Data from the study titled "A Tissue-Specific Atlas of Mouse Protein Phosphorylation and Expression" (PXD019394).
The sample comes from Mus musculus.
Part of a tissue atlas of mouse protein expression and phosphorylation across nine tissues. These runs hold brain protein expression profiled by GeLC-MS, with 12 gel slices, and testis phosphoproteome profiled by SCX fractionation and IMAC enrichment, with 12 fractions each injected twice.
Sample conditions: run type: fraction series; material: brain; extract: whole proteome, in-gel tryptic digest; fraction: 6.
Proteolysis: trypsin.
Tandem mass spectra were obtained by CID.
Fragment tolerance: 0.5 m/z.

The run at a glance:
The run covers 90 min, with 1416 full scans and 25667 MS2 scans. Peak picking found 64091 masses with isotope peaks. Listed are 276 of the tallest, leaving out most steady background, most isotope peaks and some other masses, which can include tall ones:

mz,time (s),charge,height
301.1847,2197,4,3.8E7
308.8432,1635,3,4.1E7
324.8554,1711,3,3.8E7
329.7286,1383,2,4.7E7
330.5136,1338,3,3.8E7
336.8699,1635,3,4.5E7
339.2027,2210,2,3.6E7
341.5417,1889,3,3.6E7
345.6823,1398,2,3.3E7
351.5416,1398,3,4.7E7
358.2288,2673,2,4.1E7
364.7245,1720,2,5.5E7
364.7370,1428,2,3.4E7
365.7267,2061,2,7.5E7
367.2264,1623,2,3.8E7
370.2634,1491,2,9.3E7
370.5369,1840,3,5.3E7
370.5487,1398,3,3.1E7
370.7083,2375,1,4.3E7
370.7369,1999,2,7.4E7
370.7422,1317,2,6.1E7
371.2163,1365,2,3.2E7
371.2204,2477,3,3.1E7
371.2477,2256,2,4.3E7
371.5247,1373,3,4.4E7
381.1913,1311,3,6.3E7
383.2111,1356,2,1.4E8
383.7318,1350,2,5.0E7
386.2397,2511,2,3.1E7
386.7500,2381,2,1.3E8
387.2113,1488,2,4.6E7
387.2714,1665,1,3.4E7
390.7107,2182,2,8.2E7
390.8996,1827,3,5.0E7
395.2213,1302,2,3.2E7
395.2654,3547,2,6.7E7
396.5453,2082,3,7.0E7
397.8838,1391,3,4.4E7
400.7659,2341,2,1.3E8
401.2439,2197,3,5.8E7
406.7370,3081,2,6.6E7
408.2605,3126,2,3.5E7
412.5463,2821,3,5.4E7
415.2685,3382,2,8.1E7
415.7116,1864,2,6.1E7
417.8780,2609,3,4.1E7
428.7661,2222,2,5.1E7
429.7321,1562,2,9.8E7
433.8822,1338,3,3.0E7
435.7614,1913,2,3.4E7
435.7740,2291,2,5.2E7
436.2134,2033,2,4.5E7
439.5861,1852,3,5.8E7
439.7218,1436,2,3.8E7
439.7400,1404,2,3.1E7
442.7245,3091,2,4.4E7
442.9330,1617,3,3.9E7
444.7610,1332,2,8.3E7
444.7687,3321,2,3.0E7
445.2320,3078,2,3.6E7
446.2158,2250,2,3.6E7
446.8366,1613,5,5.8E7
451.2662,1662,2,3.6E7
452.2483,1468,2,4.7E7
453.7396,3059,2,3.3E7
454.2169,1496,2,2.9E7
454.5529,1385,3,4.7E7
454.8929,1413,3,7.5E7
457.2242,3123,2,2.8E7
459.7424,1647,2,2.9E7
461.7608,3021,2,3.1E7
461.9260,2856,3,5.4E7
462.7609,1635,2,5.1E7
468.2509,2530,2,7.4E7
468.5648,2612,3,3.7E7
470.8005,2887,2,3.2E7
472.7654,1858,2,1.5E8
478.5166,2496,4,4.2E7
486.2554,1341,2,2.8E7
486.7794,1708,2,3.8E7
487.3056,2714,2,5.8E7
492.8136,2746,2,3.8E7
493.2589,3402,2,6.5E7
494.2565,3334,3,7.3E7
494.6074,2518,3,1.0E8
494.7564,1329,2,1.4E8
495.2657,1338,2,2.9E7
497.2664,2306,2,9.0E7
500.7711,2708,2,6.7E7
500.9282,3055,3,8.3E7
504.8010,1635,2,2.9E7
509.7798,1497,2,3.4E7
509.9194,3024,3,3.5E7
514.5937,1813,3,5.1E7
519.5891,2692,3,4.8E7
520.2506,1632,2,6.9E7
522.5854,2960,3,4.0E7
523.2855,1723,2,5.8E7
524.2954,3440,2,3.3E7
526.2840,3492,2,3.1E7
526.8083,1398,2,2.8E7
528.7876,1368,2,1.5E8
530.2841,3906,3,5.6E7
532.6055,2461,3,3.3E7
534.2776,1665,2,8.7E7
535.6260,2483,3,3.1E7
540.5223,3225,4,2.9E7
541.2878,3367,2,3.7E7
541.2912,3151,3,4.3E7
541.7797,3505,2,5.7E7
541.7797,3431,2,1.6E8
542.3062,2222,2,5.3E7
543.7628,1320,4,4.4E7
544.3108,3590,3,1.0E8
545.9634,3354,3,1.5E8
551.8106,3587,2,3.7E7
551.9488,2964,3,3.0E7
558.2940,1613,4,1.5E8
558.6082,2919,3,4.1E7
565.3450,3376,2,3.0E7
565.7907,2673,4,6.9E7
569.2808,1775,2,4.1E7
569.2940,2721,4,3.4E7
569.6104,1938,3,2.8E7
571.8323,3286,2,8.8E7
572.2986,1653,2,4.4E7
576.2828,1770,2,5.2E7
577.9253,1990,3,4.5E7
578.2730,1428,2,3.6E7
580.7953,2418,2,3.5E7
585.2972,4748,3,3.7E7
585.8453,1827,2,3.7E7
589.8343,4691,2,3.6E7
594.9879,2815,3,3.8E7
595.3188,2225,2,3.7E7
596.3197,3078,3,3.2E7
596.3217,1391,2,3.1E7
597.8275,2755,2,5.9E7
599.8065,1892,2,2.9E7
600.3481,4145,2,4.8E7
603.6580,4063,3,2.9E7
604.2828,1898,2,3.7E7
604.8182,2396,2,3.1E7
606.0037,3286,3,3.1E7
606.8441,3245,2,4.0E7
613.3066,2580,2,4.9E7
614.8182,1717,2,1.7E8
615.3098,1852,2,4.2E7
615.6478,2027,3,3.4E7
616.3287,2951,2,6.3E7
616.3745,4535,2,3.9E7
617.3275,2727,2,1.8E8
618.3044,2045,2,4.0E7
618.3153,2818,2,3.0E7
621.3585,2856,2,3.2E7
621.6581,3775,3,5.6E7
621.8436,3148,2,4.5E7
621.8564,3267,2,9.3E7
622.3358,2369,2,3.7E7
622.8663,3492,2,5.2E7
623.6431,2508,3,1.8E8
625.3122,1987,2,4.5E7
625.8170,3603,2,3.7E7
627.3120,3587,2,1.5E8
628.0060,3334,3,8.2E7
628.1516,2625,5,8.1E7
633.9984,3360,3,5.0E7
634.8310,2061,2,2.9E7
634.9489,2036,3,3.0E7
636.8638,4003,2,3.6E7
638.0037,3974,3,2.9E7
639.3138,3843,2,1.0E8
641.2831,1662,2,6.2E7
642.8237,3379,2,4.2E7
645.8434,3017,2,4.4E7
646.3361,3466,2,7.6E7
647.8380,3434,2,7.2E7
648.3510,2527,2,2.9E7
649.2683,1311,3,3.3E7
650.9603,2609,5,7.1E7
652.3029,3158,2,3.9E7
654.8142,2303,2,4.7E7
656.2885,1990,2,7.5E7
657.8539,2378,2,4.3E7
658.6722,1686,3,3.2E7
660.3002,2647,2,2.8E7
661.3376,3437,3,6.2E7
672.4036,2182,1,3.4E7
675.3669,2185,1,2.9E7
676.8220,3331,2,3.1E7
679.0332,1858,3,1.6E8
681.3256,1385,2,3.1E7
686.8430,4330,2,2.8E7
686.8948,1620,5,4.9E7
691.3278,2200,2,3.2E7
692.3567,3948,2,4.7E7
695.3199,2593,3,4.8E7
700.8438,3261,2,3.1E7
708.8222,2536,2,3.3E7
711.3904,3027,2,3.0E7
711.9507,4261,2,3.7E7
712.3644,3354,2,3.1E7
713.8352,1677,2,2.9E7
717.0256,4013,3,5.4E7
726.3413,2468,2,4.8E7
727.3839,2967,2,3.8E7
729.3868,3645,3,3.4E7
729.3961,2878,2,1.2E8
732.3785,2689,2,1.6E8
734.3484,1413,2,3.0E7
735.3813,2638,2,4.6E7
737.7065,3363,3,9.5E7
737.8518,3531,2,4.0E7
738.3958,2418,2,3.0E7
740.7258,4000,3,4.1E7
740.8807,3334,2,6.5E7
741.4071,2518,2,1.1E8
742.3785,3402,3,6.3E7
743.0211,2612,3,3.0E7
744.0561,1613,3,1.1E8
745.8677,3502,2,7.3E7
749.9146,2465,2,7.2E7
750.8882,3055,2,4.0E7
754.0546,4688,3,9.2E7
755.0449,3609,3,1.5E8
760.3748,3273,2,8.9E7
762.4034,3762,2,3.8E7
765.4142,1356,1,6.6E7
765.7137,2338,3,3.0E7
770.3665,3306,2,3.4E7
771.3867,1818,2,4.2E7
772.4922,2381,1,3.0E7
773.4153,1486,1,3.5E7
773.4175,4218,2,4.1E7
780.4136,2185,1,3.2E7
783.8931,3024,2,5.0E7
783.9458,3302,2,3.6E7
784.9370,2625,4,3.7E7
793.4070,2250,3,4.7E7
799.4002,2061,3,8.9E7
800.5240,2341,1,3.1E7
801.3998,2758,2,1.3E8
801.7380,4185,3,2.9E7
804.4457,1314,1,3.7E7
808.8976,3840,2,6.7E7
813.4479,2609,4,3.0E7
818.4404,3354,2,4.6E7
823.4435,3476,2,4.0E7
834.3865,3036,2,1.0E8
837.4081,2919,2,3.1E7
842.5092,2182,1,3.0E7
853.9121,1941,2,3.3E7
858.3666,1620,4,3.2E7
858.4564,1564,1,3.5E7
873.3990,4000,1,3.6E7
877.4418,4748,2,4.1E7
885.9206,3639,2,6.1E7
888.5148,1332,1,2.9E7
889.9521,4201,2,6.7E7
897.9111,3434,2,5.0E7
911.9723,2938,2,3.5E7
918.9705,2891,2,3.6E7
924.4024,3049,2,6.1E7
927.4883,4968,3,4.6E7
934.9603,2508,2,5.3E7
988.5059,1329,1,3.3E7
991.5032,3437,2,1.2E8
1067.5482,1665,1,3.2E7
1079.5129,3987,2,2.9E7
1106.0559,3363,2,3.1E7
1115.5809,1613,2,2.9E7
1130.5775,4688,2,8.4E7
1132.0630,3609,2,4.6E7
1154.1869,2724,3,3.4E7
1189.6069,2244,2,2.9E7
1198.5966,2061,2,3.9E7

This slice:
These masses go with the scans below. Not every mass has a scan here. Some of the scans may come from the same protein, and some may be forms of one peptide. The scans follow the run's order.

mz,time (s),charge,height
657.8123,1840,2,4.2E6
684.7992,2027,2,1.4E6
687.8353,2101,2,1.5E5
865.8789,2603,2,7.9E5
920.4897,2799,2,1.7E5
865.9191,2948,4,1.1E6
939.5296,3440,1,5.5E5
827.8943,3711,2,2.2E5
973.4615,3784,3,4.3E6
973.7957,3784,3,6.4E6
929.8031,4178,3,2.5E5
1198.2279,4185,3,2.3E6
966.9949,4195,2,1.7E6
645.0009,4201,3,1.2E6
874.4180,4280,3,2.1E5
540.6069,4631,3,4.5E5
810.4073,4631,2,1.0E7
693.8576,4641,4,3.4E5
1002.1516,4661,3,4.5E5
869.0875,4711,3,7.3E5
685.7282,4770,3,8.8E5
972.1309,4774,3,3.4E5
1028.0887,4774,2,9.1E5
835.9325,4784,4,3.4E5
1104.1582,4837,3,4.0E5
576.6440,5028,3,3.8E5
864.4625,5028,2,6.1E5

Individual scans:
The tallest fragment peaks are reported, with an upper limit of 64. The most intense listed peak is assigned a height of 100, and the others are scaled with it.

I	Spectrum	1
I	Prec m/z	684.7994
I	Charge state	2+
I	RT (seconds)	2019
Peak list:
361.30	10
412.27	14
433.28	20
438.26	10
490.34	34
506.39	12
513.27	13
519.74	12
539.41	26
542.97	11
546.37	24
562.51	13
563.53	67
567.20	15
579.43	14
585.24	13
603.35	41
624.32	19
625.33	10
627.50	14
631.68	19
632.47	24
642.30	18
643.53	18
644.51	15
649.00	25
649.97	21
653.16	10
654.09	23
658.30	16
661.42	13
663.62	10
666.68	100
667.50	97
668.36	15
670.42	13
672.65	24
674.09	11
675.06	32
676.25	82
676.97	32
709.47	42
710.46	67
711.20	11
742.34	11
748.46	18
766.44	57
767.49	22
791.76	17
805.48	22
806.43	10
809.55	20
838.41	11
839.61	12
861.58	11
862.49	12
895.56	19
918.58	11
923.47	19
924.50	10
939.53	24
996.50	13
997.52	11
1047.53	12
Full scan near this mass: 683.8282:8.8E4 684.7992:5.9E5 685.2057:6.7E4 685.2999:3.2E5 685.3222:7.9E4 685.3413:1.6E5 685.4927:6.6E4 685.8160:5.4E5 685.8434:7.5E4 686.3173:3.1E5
Best candidate: ED(cam)QTEYLEER [very low]; E(cam)DQTEYLEER [very low]; EDQTE(cam)YLEER [very low]
Peak labels, assuming the first: 412.27 (b3-H2O); 433.28 (y3); 513.27 (b4-H2O); 546.37 (y4); 642.30 (b5-H2O); 676.25 (p-H2O(2+)); 709.47 (y5); 838.41 (y6); 939.53 (y7); 1047.53 (b8-H2O)

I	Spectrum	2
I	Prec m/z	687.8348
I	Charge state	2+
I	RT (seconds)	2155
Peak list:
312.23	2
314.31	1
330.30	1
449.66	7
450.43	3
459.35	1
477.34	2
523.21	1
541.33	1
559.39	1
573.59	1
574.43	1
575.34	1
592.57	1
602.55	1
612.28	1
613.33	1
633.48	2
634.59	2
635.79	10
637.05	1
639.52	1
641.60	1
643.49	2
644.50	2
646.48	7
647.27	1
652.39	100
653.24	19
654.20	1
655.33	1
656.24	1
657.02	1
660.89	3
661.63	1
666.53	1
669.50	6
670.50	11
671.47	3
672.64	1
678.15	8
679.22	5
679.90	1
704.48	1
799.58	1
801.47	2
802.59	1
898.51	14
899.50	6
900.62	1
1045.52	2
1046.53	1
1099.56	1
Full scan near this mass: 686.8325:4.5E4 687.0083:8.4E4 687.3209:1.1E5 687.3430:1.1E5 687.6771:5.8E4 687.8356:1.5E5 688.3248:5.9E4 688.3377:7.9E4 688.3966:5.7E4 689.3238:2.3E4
Best candidate: LSEFPPASQADGR [fairly high]
Peak labels: 449.66 (y9(2+)); 477.34 (b4); 633.48 (y6); 643.49 (a6); 671.47 (b6); 672.64 (b6 13C); 898.51 (y9); 899.50 (y9 13C)

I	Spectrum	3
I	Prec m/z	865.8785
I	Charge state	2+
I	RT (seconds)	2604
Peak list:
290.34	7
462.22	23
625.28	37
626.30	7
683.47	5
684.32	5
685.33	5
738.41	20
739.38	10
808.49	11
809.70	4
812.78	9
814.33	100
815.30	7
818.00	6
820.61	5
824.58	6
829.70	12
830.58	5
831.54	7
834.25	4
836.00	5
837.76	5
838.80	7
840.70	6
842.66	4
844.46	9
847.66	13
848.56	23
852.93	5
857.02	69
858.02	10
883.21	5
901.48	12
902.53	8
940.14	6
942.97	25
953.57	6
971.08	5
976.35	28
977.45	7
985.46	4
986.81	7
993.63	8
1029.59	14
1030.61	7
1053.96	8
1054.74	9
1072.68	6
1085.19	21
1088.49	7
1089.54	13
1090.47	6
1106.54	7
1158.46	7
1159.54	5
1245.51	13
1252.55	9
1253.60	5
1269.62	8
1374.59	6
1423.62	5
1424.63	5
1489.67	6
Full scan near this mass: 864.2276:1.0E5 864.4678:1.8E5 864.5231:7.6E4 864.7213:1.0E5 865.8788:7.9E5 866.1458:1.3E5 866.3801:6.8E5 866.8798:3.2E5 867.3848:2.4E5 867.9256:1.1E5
Best candidate: QLDESEQYLYGDDR [high]
Peak labels: 290.34 (y2); 462.22 (y4); 625.28 (y5); 626.30 (y5 13C); 738.41 (y6); 739.38 (y6 13C); 857.02 (p-H2O(2+)); 901.48 (y7); 902.53 (y7 13C); 976.35 (b8-NH3); 977.45 (b8-NH3 13C); 993.63 (b8); 1029.59 (y8); 1030.61 (y8 13C); 1088.49 (b9-H2O); 1089.54 (b9-NH3); 1090.47 (b9-NH3 13C); 1106.54 (b9); 1158.46 (y9); 1159.54 (y9 13C); 1245.51 (y10); 1252.55 (b10-NH3); 1253.60 (b10-NH3 13C); 1269.62 (b10); 1374.59 (y11); 1423.62 (b12-H2O); 1424.63 (b12-NH3); 1489.67 (y12)

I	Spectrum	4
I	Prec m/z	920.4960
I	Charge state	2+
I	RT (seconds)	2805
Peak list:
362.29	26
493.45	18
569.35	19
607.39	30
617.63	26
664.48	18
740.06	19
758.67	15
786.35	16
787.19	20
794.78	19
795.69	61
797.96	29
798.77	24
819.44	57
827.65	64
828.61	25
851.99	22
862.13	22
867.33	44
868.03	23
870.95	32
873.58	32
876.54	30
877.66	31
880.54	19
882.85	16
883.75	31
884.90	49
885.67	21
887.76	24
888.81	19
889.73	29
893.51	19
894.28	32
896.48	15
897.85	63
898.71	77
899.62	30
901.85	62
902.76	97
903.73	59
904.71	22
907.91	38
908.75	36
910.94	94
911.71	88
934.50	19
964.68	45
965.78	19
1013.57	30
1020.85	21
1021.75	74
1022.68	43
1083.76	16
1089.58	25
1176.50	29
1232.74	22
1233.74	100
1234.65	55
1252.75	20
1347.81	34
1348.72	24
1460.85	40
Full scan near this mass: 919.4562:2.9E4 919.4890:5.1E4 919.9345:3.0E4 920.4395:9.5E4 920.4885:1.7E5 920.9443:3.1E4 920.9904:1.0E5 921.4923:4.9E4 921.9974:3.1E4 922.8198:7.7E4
Best candidate: HLEINPDH(cam)PIVETLR [low]; HLEINPD(cam)HPIVETLR [very low]
Peak labels, assuming the first: 362.29 (b3-H2O); 493.45 (b4); 607.39 (b5); 617.63 (y10(2+) or y5); 795.69 (y13(2+)); 819.44 (b7); 827.65 (y7); 828.61 (y7 13C); 851.99 (y14(2+)); 1013.57 (b8); 1021.75 (y8); 1022.68 (y8 13C); 1233.74 (y10); 1234.65 (y10 13C); 1347.81 (y11); 1348.72 (y11 13C); 1460.85 (y12)

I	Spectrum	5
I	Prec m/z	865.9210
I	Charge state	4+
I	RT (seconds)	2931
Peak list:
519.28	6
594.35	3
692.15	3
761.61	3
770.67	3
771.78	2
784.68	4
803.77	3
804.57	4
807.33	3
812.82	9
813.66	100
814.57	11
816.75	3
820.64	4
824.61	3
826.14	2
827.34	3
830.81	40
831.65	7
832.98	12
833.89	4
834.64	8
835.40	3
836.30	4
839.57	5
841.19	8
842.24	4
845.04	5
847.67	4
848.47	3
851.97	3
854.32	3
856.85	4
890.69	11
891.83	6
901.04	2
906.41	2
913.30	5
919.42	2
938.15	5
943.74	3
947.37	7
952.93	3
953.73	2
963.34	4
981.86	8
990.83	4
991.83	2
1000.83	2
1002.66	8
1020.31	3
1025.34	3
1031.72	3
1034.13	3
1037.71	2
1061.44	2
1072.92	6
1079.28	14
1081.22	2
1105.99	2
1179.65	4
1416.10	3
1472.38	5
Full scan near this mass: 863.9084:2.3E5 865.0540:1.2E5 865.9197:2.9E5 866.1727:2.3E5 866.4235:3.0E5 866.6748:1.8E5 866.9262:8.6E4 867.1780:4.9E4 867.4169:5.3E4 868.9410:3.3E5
Best candidate: LIAASSRPNQAGSEGQLVLSSSQSEESDLGEEGK [fairly high]
Peak labels: 519.28 (y5); 841.19 (b17(2+)); 890.69 (b18(2+)); 1034.13 (b21(2+)); 1079.28 (y32(3+)); 1179.65 (y11)

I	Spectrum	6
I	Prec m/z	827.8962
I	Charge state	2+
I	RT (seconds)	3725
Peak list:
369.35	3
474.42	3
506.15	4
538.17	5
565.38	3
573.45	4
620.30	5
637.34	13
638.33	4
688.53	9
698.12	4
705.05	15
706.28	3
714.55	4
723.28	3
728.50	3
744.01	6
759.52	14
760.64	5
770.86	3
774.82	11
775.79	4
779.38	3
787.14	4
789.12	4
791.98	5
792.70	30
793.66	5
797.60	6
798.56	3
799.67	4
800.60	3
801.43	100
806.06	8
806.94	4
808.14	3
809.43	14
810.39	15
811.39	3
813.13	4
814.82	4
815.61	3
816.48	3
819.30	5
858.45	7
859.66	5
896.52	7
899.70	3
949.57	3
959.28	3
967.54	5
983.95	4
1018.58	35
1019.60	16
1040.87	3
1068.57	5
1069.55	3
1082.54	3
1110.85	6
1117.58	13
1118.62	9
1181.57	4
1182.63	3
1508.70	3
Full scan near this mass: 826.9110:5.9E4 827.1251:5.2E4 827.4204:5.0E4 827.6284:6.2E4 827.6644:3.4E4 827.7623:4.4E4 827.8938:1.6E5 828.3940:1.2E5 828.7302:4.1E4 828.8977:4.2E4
Best candidate: MDYQVC(cam)VADVDVLK [high]
Peak labels: 474.42 (y4); 538.17 (b4); 573.45 (y5); 620.30 (b5-NH3); 637.34 (b5); 638.33 (b5 13C); 688.53 (y6); 705.05 (y12(2+)); 759.52 (y7); 760.64 (y7 13C); 779.38 (b6-H2O); 858.45 (y8); 896.52 (b7); 949.57 (b8-H2O); 967.54 (b8); 1018.58 (y9); 1019.60 (y9 13C); 1082.54 (b9); 1117.58 (y10); 1118.62 (y10 13C); 1181.57 (b10); 1182.63 (b10 13C); 1508.70 (b13)

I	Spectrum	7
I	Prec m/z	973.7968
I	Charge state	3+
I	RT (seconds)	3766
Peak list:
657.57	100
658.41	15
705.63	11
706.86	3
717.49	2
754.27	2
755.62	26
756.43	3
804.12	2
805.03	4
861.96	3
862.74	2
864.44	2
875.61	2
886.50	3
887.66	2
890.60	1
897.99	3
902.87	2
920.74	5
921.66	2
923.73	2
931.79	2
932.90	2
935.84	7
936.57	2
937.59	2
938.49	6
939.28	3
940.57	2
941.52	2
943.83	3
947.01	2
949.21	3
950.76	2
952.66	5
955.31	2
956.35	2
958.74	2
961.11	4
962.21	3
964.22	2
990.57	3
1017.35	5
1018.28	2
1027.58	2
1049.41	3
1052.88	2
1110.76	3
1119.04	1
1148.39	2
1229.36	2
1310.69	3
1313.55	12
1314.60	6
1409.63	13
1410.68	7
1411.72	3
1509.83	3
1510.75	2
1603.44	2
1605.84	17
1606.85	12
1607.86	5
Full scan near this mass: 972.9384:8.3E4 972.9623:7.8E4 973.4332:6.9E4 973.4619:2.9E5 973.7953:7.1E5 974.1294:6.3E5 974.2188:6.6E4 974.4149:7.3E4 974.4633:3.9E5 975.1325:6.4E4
Best candidate: LLSQEEGEYFNVPVPPEGSEGNEELR picked at isotope +1 [medium]; LLSQEEGEYFN(deam)VPVPPEGSEGNEELR [very low]
Peak labels, assuming the first: 657.57 (y12(2+)); 705.63 (b12(2+)); 755.62 (y14(2+)); 805.03 (y15(2+)); 861.96 (y16(2+)); 886.50 (b8); 887.66 (b8 13C); 990.57 (y9); 1049.41 (b9); 1310.69 (b11); 1313.55 (y12); 1314.60 (y12 13C); 1409.63 (b12); 1410.68 (b12 13C); 1509.83 (y14); 1510.75 (y14 13C); 1605.84 (b14); 1606.85 (b14 13C)

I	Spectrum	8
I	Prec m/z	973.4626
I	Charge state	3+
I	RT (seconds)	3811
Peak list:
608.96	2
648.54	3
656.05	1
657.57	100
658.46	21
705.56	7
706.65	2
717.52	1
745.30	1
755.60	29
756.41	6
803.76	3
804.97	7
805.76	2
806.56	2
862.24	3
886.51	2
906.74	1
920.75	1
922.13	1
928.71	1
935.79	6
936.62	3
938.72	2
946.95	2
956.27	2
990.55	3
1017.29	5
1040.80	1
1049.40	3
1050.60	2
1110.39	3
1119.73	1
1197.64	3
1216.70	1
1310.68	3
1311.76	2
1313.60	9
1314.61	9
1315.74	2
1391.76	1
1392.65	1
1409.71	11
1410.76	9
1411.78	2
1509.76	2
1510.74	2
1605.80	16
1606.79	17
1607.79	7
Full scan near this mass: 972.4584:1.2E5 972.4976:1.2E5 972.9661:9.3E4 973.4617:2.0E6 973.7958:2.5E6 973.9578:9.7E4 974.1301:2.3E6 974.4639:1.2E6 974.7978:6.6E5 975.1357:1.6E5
Best candidate: LLSQEEGEYFNVPVPPEGSEGNEELR [fairly high]
Peak labels: 608.96 (y11(2+)); 657.57 (y12(2+)); 755.60 (y14(2+)); 804.97 (y15(2+)); 862.24 (y16(2+)); 990.55 (y9); 1017.29 (y18(2+)); 1049.40 (b9); 1310.68 (b11); 1311.76 (b11 13C); 1313.60 (y12); 1314.61 (y12 13C); 1409.71 (b12); 1410.76 (b12 13C); 1509.76 (y14); 1510.74 (y14 13C); 1605.80 (b14); 1606.79 (b14 13C)

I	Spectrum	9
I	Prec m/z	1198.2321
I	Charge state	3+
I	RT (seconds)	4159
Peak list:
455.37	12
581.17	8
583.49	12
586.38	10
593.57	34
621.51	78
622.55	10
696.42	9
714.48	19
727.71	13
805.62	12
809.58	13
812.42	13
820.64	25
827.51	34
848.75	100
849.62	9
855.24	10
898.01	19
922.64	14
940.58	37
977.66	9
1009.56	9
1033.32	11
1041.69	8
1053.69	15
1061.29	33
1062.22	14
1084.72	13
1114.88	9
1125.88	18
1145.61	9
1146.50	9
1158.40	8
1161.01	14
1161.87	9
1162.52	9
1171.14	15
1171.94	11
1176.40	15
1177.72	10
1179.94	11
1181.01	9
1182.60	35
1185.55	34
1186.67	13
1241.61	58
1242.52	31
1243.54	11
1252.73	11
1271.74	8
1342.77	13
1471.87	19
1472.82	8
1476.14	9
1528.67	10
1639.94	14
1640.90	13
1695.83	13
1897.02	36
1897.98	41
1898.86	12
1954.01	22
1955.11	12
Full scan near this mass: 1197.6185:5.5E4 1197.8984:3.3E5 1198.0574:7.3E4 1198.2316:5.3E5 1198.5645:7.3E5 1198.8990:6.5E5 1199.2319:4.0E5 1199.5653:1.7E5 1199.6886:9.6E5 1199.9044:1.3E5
Best candidate: LGLGIDEDEVTAEEPSAAVPDEIPPLEGD(cam)EDASR [very low]; LGLGIDEDEVTAEEPSAAVPDEIPPLEGDED(cam)ASR [very low]; LGLGIDEDEVTAEEPSAAVPDEIPPLE(cam)GDEDASR [very low]; LGLGIDEDEVTAEEPSAAVPDEIPPLEGDE(cam)DASR [very low]
Peak labels, assuming the first: 855.24 (b17-H2O(2+)); 1041.69 (b10); 1061.29 (y20(2+)); 1145.61 (y10); 1176.40 (b23(2+)); 1342.77 (b13); 1471.87 (b14); 1472.82 (b14 13C); 1897.02 (b19); 1897.98 (b19 13C)

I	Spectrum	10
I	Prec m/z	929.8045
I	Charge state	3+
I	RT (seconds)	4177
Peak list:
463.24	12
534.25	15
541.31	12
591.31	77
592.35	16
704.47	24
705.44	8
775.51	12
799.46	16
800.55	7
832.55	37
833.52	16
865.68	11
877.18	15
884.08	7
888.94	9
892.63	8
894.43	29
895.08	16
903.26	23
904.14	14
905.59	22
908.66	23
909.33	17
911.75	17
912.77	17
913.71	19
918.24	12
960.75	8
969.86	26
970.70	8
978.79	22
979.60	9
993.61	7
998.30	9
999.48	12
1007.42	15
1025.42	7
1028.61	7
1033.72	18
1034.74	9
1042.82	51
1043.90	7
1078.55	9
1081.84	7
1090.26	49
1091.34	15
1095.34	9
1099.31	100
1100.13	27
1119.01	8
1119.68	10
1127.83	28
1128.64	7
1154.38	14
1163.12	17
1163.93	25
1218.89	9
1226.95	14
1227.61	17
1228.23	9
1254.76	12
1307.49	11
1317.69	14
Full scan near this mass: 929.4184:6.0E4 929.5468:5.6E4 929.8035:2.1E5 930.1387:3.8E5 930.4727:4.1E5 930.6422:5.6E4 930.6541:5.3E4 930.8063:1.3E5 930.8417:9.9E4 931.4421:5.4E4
Best candidate: IVGC(cam)THITAQTAVLM(ox)ETLGALGAQC(cam)R [fairly high]
Peak labels: 463.24 (y3); 534.25 (y4); 591.31 (y5); 592.35 (y5 13C); 704.47 (y6); 705.44 (y6 13C); 775.51 (y7); 832.55 (y8); 833.52 (y8 13C); 918.24 (y17(2+)); 978.79 (b18(2+)); 998.30 (b19-H2O(2+)); 1007.42 (b19(2+)); 1028.61 (y10-H2O); 1042.82 (b20(2+)); 1081.84 (b10); 1090.26 (b21-H2O(2+)); 1099.31 (b21(2+)); 1127.83 (b22(2+)); 1154.38 (b23-H2O(2+)); 1163.12 (b23(2+)); 1227.61 (b24(2+)); 1307.49 (b25(2+))

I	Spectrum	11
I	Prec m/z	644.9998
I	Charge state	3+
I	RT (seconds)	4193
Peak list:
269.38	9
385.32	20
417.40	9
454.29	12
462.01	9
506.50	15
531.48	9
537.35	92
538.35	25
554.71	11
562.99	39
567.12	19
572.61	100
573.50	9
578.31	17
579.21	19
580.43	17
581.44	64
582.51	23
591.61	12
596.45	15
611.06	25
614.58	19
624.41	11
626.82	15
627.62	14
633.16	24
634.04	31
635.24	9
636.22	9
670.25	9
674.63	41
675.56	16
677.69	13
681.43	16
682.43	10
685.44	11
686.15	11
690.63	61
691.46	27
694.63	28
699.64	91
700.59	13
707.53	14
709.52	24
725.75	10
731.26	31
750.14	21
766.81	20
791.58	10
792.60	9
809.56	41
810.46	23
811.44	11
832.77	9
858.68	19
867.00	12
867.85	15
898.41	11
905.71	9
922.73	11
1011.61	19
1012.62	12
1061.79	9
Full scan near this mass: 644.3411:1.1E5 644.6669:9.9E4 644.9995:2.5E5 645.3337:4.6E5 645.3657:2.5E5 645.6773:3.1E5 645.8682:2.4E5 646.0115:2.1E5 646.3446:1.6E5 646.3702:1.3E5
Best candidate: LSPGEWNNLIGATYIER [high]
Peak labels: 417.40 (y3); 462.01 (y8(2+)); 506.50 (b9(2+)); 562.99 (b10(2+)); 591.61 (b11(2+)); 626.82 (b12(2+)); 670.25 (b6); 677.69 (b13(2+)); 681.43 (y5); 725.75 (y12(2+)); 809.56 (y7); 810.46 (y7 13C); 867.00 (y15(2+)); 898.41 (b8); 1011.61 (b9); 1012.62 (b9 13C)

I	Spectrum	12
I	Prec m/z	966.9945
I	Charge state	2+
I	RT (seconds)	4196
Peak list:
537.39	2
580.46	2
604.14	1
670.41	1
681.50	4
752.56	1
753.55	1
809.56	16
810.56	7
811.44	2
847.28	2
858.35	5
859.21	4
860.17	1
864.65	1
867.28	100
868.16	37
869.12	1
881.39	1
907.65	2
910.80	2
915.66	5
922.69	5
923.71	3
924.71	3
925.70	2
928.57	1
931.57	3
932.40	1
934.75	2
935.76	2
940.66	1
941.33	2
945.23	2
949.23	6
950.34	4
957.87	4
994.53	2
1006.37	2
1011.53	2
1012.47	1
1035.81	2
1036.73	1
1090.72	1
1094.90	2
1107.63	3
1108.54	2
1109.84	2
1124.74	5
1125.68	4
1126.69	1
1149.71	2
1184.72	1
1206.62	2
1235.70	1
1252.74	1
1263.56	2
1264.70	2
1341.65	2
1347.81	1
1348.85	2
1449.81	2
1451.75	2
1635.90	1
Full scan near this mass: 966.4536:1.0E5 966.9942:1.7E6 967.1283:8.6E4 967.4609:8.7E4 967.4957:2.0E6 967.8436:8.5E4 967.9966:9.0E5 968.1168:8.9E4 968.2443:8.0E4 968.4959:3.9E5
The same neutral mass as scan 11, in a different charge state and at about the same time. Recurring here: scan 11's y5, y7 and y15(2+).
Best candidate: LSPGEWNNLIGATYIER [high]
Peak labels: 580.46 (y4); 681.50 (y5); 809.56 (y7); 810.56 (y7 13C); 867.28 (y15(2+)); 922.69 (y8); 923.71 (y8 13C); 1107.63 (b10-NH3); 1108.54 (b10-NH3 13C); 1124.74 (b10); 1125.68 (b10 13C); 1449.81 (y12)

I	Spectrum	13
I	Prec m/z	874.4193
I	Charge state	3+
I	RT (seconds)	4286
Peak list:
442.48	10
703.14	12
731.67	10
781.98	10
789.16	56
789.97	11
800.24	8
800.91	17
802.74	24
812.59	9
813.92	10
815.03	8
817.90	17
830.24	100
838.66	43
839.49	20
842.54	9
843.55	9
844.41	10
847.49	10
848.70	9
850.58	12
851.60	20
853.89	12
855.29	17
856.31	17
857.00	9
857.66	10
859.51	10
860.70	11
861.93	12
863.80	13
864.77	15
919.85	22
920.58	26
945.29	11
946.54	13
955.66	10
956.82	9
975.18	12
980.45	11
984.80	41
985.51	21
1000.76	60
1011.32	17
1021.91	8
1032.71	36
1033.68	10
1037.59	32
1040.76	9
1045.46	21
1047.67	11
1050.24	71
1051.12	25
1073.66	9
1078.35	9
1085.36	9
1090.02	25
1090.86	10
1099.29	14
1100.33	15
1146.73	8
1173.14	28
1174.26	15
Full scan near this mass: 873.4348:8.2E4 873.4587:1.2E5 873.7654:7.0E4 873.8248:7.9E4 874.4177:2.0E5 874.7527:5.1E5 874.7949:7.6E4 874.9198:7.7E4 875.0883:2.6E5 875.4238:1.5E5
Best candidate: LYFVMEYVN(deam)GGDLM(ox)YHIQQVGK [low]; LYFVMEYVNGGDLM(ox)YHIQ(deam)QVGK [very low]; LYFVMEYVNGGDLM(ox)YHIQQ(deam)VGK [very low]
Peak labels, assuming the first: 703.14 (y12(2+)); 731.67 (y13(2+)); 789.16 (y14(2+)); 838.66 (y15(2+)); 919.85 (y16(2+)); 946.54 (b7); 984.80 (y17(2+)); 1045.46 (b8); 1050.24 (y18(2+)); 1173.14 (y20(2+))

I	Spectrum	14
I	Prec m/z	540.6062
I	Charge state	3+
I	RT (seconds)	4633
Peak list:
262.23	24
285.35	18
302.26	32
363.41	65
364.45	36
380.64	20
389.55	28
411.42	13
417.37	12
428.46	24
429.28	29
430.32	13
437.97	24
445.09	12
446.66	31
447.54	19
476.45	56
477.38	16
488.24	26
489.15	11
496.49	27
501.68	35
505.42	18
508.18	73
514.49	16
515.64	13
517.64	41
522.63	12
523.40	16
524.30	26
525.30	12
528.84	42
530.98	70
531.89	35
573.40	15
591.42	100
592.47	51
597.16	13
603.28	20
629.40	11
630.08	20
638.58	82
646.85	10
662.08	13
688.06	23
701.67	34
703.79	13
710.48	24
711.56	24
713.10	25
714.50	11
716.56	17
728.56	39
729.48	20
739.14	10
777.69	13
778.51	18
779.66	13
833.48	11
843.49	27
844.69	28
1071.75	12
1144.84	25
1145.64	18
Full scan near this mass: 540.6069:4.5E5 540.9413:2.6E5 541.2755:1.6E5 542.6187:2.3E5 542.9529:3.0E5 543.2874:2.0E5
Best candidate: LSVEIWDWDLTSR [high]
Peak labels: 262.23 (y2); 363.41 (y3); 389.55 (y6(2+)); 411.42 (b4-H2O); 429.28 (b4); 446.66 (y7(2+)); 476.45 (y4); 477.38 (y4 13C); 514.49 (a5); 591.42 (y5); 592.47 (y5 13C); 629.40 (b10(2+)); 710.48 (y11(2+) or b6-H2O); 714.50 (b12-H2O(2+)); 728.56 (b6); 729.48 (b6 13C); 777.69 (y6); 843.49 (b7); 1144.84 (b9)

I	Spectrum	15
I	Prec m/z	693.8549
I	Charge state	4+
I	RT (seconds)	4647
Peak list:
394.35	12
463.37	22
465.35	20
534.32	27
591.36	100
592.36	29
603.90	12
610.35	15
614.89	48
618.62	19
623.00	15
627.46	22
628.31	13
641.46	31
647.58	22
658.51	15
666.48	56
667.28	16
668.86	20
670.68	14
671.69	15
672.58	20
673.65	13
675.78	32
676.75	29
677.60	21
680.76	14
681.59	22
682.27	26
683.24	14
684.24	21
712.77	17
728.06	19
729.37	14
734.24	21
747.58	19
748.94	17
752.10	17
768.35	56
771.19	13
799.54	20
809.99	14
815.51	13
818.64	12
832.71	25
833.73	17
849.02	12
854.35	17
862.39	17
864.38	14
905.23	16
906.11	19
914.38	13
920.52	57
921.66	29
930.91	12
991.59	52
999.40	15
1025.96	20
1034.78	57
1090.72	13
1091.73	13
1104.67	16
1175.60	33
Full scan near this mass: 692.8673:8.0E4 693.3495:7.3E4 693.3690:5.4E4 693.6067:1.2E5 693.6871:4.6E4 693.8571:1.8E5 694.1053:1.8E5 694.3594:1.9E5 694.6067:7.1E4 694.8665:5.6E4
Best candidate: IVGC(cam)THITAQ(deam)TAVLMETLGALGAQC(cam)R [low]; IVGC(cam)THITAQTAVLMETLGALGAQC(cam)R picked at isotope +1 [low]
Peak labels, assuming the first: 463.37 (y3); 534.32 (y4); 591.36 (y5); 592.36 (y5 13C); 734.24 (b14(2+)); 799.54 (b15(2+)); 864.38 (b16(2+) or b8-H2O); 1175.60 (y11)

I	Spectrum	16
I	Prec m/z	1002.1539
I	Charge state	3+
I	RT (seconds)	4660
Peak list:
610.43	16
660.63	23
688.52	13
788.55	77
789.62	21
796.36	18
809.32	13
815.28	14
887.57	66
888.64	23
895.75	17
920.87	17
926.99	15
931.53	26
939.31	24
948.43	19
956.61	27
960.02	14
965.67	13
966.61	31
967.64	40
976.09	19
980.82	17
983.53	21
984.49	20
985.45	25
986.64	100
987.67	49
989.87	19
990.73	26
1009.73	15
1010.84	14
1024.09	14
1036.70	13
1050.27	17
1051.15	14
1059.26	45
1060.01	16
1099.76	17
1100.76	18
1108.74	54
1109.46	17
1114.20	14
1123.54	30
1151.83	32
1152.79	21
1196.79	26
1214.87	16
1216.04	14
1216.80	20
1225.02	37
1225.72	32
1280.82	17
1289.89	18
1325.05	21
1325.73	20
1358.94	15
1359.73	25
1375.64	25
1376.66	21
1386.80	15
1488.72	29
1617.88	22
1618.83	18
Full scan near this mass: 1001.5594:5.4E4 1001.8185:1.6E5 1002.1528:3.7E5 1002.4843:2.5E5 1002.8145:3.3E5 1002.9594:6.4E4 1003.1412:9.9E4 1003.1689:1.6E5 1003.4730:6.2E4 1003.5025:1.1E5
Best candidate: LPAQSIWC(cam)C(cam)C(cam)VLEN(deam)GDIVVGASDGIIR picked at isotope +1 [fairly high]
Peak labels: 610.43 (b6); 788.55 (y8); 789.62 (y8 13C); 815.28 (y16(2+)); 887.57 (y9); 888.64 (y9 13C); 895.75 (b15(2+)); 956.61 (b8); 986.64 (y10); 987.67 (y10 13C); 1009.73 (b17(2+)); 1050.27 (b18-H2O(2+)); 1059.26 (b18(2+)); 1099.76 (y11); 1108.74 (b19(2+)); 1196.79 (y12-H2O); 1214.87 (y12); 1216.04 (y12 13C); 1358.94 (b25(2+)); 1375.64 (b11); 1376.66 (b11 13C); 1386.80 (y14); 1488.72 (b12); 1617.88 (b13); 1618.83 (b13 13C)

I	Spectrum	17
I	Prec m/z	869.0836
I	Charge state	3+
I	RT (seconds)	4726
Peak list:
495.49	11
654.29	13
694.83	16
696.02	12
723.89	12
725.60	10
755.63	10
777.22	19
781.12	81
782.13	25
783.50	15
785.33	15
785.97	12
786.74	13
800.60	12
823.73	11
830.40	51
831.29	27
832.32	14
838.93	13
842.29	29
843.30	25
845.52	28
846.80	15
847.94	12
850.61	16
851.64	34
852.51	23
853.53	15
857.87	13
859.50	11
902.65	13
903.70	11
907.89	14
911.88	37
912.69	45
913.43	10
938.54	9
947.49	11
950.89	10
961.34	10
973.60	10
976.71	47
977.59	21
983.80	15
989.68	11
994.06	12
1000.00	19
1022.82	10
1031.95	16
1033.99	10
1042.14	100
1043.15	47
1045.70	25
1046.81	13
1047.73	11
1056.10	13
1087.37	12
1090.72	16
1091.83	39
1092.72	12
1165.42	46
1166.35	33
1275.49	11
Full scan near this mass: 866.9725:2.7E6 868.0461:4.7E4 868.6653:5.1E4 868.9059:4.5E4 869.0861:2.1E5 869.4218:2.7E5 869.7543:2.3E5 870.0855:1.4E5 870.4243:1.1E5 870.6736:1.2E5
Best candidate: LYFVMEYVNGGDLMYHIQQ(deam)VGK [low]; LYFVMEYVNGGDLMYHIQ(deam)QVGK [very low]; LYFVMEYVN(deam)GGDLMYHIQQVGK [very low]
Peak labels, assuming the first: 654.29 (b5); 694.83 (b12(2+)); 723.89 (y13(2+)); 781.12 (y14(2+)); 783.50 (b6); 830.40 (y15(2+)); 911.88 (y16(2+)); 973.60 (y8); 976.71 (y17(2+)); 1042.14 (y18(2+)); 1045.70 (b8); 1046.81 (b8 13C); 1091.83 (y19(2+)); 1165.42 (y20(2+))

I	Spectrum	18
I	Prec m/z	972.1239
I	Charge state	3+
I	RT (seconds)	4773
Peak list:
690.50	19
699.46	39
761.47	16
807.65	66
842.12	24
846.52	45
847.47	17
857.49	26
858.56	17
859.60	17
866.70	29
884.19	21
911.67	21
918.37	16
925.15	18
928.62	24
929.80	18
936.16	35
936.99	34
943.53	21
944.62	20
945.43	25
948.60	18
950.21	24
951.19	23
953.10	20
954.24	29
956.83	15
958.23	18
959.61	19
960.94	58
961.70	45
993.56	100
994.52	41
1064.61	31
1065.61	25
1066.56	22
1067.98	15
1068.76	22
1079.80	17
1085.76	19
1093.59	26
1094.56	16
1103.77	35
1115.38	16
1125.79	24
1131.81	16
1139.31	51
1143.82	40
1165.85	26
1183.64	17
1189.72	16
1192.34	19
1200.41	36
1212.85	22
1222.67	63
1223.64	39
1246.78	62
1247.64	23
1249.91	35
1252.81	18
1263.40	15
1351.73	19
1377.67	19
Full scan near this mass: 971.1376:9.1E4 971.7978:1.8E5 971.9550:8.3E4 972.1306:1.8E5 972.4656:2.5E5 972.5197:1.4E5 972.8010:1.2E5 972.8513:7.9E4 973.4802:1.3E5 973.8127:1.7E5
Best candidate: EC(cam)VTFAADVPVYIAGQQAFFNYSTSK picked at isotope +1 [very low]; EC(cam)VTFAADVPVYIAGQQAFFN(deam)YSTSK [very low]
Peak labels, assuming the first: 699.46 (y6); 761.47 (b7-H2O); 846.52 (y7); 847.47 (y7 13C); 960.94 (y17(2+) or b18(2+)); 993.56 (y8 or b9); 1064.61 (y9); 1065.61 (y9 13C); 1103.77 (y20(2+)); 1139.31 (y21(2+)); 1189.72 (b11); 1212.85 (y22(2+)); 1246.78 (b22(2+)); 1263.40 (y23(2+)); 1377.67 (y12)

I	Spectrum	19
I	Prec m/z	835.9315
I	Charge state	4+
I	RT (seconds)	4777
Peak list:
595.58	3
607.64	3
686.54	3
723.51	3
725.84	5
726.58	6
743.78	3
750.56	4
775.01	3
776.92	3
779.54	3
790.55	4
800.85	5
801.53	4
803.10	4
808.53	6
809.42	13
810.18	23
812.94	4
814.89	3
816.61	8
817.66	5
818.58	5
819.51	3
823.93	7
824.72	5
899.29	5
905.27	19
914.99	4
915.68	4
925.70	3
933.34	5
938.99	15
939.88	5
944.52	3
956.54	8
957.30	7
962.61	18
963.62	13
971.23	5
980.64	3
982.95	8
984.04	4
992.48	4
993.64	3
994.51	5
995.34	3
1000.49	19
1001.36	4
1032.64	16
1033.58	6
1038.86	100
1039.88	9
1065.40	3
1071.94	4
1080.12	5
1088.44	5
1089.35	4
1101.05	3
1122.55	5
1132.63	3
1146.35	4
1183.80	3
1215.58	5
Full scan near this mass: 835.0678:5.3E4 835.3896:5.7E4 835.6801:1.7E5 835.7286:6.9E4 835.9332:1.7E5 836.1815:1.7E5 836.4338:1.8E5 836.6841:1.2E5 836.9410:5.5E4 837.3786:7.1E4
Best candidate: NIDLATPLHHTWTYQALVHDVLDFHLNR picked at isotope +1 [medium]; N(deam)IDLATPLHHTWTYQALVHDVLDFHLNR [very low]
Peak labels, assuming the first: 801.53 (y6); 809.42 (b21(3+)); 905.27 (y22(3+))

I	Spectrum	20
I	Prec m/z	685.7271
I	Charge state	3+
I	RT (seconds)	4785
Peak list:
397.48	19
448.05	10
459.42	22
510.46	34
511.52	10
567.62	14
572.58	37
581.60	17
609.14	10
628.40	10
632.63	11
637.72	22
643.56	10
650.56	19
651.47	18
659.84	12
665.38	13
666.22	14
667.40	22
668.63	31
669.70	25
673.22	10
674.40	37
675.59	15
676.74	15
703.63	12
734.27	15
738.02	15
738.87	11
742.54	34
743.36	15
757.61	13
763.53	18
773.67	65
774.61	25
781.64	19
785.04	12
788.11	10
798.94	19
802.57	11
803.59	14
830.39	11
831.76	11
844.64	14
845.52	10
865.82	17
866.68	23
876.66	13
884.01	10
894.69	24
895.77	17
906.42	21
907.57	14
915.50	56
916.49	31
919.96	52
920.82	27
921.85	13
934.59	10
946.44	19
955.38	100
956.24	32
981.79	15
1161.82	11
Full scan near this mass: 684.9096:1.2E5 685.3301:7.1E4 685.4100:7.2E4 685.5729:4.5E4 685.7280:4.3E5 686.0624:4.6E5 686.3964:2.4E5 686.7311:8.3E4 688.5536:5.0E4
Best candidate: LLVALGTLISDDSNAIQLAK [high]
Peak labels: 397.48 (b4); 459.42 (y4); 510.46 (b5); 511.52 (b5 13C); 572.58 (y5); 581.60 (y11(2+)); 643.56 (y6); 668.63 (b7); 742.54 (b15(2+)); 757.61 (y7); 773.67 (y15(2+)); 781.64 (b8); 844.64 (y8); 865.82 (y17(2+)); 866.68 (a9); 876.66 (b9-H2O); 894.69 (b9); 895.77 (b9 13C); 915.50 (y18(2+)); 919.96 (b18(2+)); 955.38 (b19(2+)); 981.79 (b10)

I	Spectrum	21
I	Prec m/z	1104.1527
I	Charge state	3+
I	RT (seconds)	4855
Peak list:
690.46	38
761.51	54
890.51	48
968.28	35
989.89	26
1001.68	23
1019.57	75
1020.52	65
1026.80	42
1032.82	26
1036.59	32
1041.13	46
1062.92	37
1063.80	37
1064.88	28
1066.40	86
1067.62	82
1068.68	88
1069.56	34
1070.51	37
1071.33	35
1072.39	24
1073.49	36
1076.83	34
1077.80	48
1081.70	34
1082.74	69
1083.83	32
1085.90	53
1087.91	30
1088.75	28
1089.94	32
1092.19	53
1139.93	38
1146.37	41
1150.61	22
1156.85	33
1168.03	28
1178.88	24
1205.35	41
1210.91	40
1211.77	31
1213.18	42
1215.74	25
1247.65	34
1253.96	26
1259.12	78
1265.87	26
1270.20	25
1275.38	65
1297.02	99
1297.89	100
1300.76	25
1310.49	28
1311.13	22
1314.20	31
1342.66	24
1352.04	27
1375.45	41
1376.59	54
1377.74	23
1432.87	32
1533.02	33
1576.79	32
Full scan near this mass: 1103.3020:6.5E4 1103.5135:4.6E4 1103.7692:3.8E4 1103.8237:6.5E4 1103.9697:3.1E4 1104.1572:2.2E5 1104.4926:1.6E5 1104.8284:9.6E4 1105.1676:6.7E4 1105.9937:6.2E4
Best candidate: LEHEVFDAGEMFGIMQ(deam)VEEVEEAEDEAAR [medium]
Peak labels: 690.46 (y6); 761.51 (y7); 890.51 (y8); 968.28 (b17(2+)); 1019.57 (y9); 1032.82 (b18(2+)); 1247.65 (y11); 1311.13 (b23(2+)); 1352.04 (y24(2+)); 1376.59 (y12)

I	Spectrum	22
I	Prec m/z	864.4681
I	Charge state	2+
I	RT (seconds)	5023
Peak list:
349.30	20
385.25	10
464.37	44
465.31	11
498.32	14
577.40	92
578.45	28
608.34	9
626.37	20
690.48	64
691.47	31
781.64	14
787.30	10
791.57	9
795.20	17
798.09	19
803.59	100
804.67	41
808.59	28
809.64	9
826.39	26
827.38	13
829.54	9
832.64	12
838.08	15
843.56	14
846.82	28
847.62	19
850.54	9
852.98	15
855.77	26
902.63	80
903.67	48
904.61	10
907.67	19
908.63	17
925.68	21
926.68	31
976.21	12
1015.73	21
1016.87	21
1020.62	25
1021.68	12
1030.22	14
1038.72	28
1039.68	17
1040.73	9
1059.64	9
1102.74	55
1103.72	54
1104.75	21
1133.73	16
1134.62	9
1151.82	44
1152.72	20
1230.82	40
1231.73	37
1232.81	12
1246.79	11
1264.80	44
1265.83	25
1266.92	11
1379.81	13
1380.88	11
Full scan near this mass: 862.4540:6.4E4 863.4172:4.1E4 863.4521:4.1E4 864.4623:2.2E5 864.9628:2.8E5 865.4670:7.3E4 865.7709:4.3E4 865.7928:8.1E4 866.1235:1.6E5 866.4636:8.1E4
Best candidate: GPDDLQSLVLLLDSSR [fairly high]
Peak labels: 349.30 (y3); 385.25 (b4); 464.37 (y4); 465.31 (y4 13C); 498.32 (b5); 577.40 (y5); 578.45 (y5 13C); 608.34 (b6-H2O); 626.37 (b6); 690.48 (y6); 691.47 (y6 13C); 803.59 (y7); 804.67 (y7 13C); 826.39 (b8); 827.38 (b8 13C); 855.77 (p-H2O(2+)); 902.63 (y8); 903.67 (y8 13C); 925.68 (b9); 1015.73 (y9); 1020.62 (b10-H2O); 1021.68 (b10-H2O 13C); 1038.72 (b10); 1039.68 (b10 13C); 1102.74 (y10); 1133.73 (b11-H2O); 1134.62 (b11-H2O 13C); 1151.82 (b11); 1152.72 (b11 13C); 1230.82 (y11); 1231.73 (y11 13C); 1246.79 (b12-H2O); 1264.80 (b12); 1265.83 (b12 13C); 1379.81 (b13); 1380.88 (b13 13C)

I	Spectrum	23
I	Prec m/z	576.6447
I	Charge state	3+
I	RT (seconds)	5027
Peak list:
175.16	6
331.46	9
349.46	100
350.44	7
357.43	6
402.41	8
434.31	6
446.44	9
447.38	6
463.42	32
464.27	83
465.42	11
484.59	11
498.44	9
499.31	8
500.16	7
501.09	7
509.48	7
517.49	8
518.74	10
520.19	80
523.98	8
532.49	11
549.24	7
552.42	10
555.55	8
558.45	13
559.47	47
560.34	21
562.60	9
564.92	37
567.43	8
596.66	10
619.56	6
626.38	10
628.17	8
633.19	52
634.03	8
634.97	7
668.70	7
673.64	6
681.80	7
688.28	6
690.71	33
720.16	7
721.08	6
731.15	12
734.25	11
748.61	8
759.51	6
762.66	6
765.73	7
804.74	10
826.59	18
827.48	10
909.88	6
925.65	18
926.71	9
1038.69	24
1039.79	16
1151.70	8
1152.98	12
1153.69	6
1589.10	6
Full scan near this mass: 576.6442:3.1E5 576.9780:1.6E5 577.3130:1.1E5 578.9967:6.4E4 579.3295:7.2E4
Same neutral mass as scan 22, at another charge and at about the same time. Shared peaks include scan 22's b5, b6, b8, b9, b10, b11, y3 and y4.
Best candidate: GPDDLQSLVLLLDSSR [high]
Peak labels: 331.46 (y3-H2O); 349.46 (y3); 350.44 (y3 13C); 402.41 (y7(2+)); 446.44 (y4-H2O); 463.42 (b9(2+)); 464.27 (y4); 465.42 (y4 13C); 498.44 (b5); 520.19 (b10(2+)); 559.47 (y5-H2O); 560.34 (y5-H2O 13C); 567.43 (b11-H2O(2+)); 626.38 (b6); 633.19 (b12(2+)); 673.64 (y6-NH3); 681.80 (b13-H2O(2+)); 690.71 (b13(2+) or y6); 734.25 (b14(2+)); 826.59 (b8); 827.48 (b8 13C); 925.65 (b9); 926.71 (b9 13C); 1038.69 (b10); 1039.79 (b10 13C); 1151.70 (b11)

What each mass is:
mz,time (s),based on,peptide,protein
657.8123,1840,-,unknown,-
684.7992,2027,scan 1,ED(cam)QTEYLEER (only a guess),"Hsp90ab1 (or a close relative), if the peptide is right"
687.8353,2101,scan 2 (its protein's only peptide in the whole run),LSEFPPASQADGR,Slc24a2 (or a close relative) (rests on one peptide)
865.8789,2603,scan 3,QLDESEQYLYGDDR,Kifap3
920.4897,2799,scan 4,HLEINPDH(cam)PIVETLR (uncertain),"Hsp90ab1, if the peptide is right"
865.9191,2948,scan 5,LIAASSRPNQAGSEGQLVLSSSQSEESDLGEEGK,Appl1
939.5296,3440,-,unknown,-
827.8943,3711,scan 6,MDYQVC(cam)VADVDVLK,Thnsl1
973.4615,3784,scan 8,LLSQEEGEYFNVPVPPEGSEGNEELR,Prkcb
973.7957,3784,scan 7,LLSQEEGEYFNVPVPPEGSEGNEELR picked at isotope +1 (uncertain),Prkcb
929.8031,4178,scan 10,IVGC(cam)THITAQTAVLM(ox)ETLGALGAQC(cam)R,Ahcyl2
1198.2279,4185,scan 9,LGLGIDEDEVTAEEPSAAVPDEIPPLEGD(cam)EDASR (only a guess),"Hsp90ab1, if the peptide is right"
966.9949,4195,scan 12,LSPGEWNNLIGATYIER,Thnsl1
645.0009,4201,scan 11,LSPGEWNNLIGATYIER,Thnsl1
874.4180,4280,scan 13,LYFVMEYVN(deam)GGDLM(ox)YHIQQVGK (uncertain),"Prkca, if the peptide is right"
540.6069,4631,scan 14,LSVEIWDWDLTSR,Prkcb
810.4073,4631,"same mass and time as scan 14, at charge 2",LSVEIWDWDLTSR,Prkcb
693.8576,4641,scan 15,IVGC(cam)THITAQ(deam)TAVLMETLGALGAQC(cam)R (uncertain),Ahcyl2
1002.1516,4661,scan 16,LPAQSIWC(cam)C(cam)C(cam)VLEN(deam)GDIVVGASDGIIR picked at isotope +1,Plaa
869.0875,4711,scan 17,LYFVMEYVNGGDLMYHIQQ(deam)VGK (site uncertain),Prkca
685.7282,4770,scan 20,LLVALGTLISDDSNAIQLAK,Plaa
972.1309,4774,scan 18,EC(cam)VTFAADVPVYIAGQQAFFNYSTSK picked at isotope +1 (only a guess),"Hnrnpll, if the peptide is right"
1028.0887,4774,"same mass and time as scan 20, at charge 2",LLVALGTLISDDSNAIQLAK,Plaa
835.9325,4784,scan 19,NIDLATPLHHTWTYQALVHDVLDFHLNR picked at isotope +1 (modification uncertain),Scfd1
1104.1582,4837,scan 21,LEHEVFDAGEMFGIMQ(deam)VEEVEEAEDEAAR (uncertain),"Ttll12, if the peptide is right"
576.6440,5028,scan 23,GPDDLQSLVLLLDSSR,Sarm1
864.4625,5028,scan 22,GPDDLQSLVLLLDSSR,Sarm1

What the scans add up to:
- Scans 6, 11 and 12: 2 peptides of Threonine synthase-like 1 (Thnsl1, Q8BH55). These scans cover residues 275-291 and 718-731 of its 747 residues.
- Scans 7, 8 and 14: 2 peptides of Protein kinase C beta type (Prkcb, P68404). These scans cover residues 240-252 and 277-302 of its 671 residues.
- Scans 16 and 20: 2 peptides of Phospholipase A-2-activating protein (Plaa, P27612). These scans cover residues 269-295 and 744-763 of its 794 residues.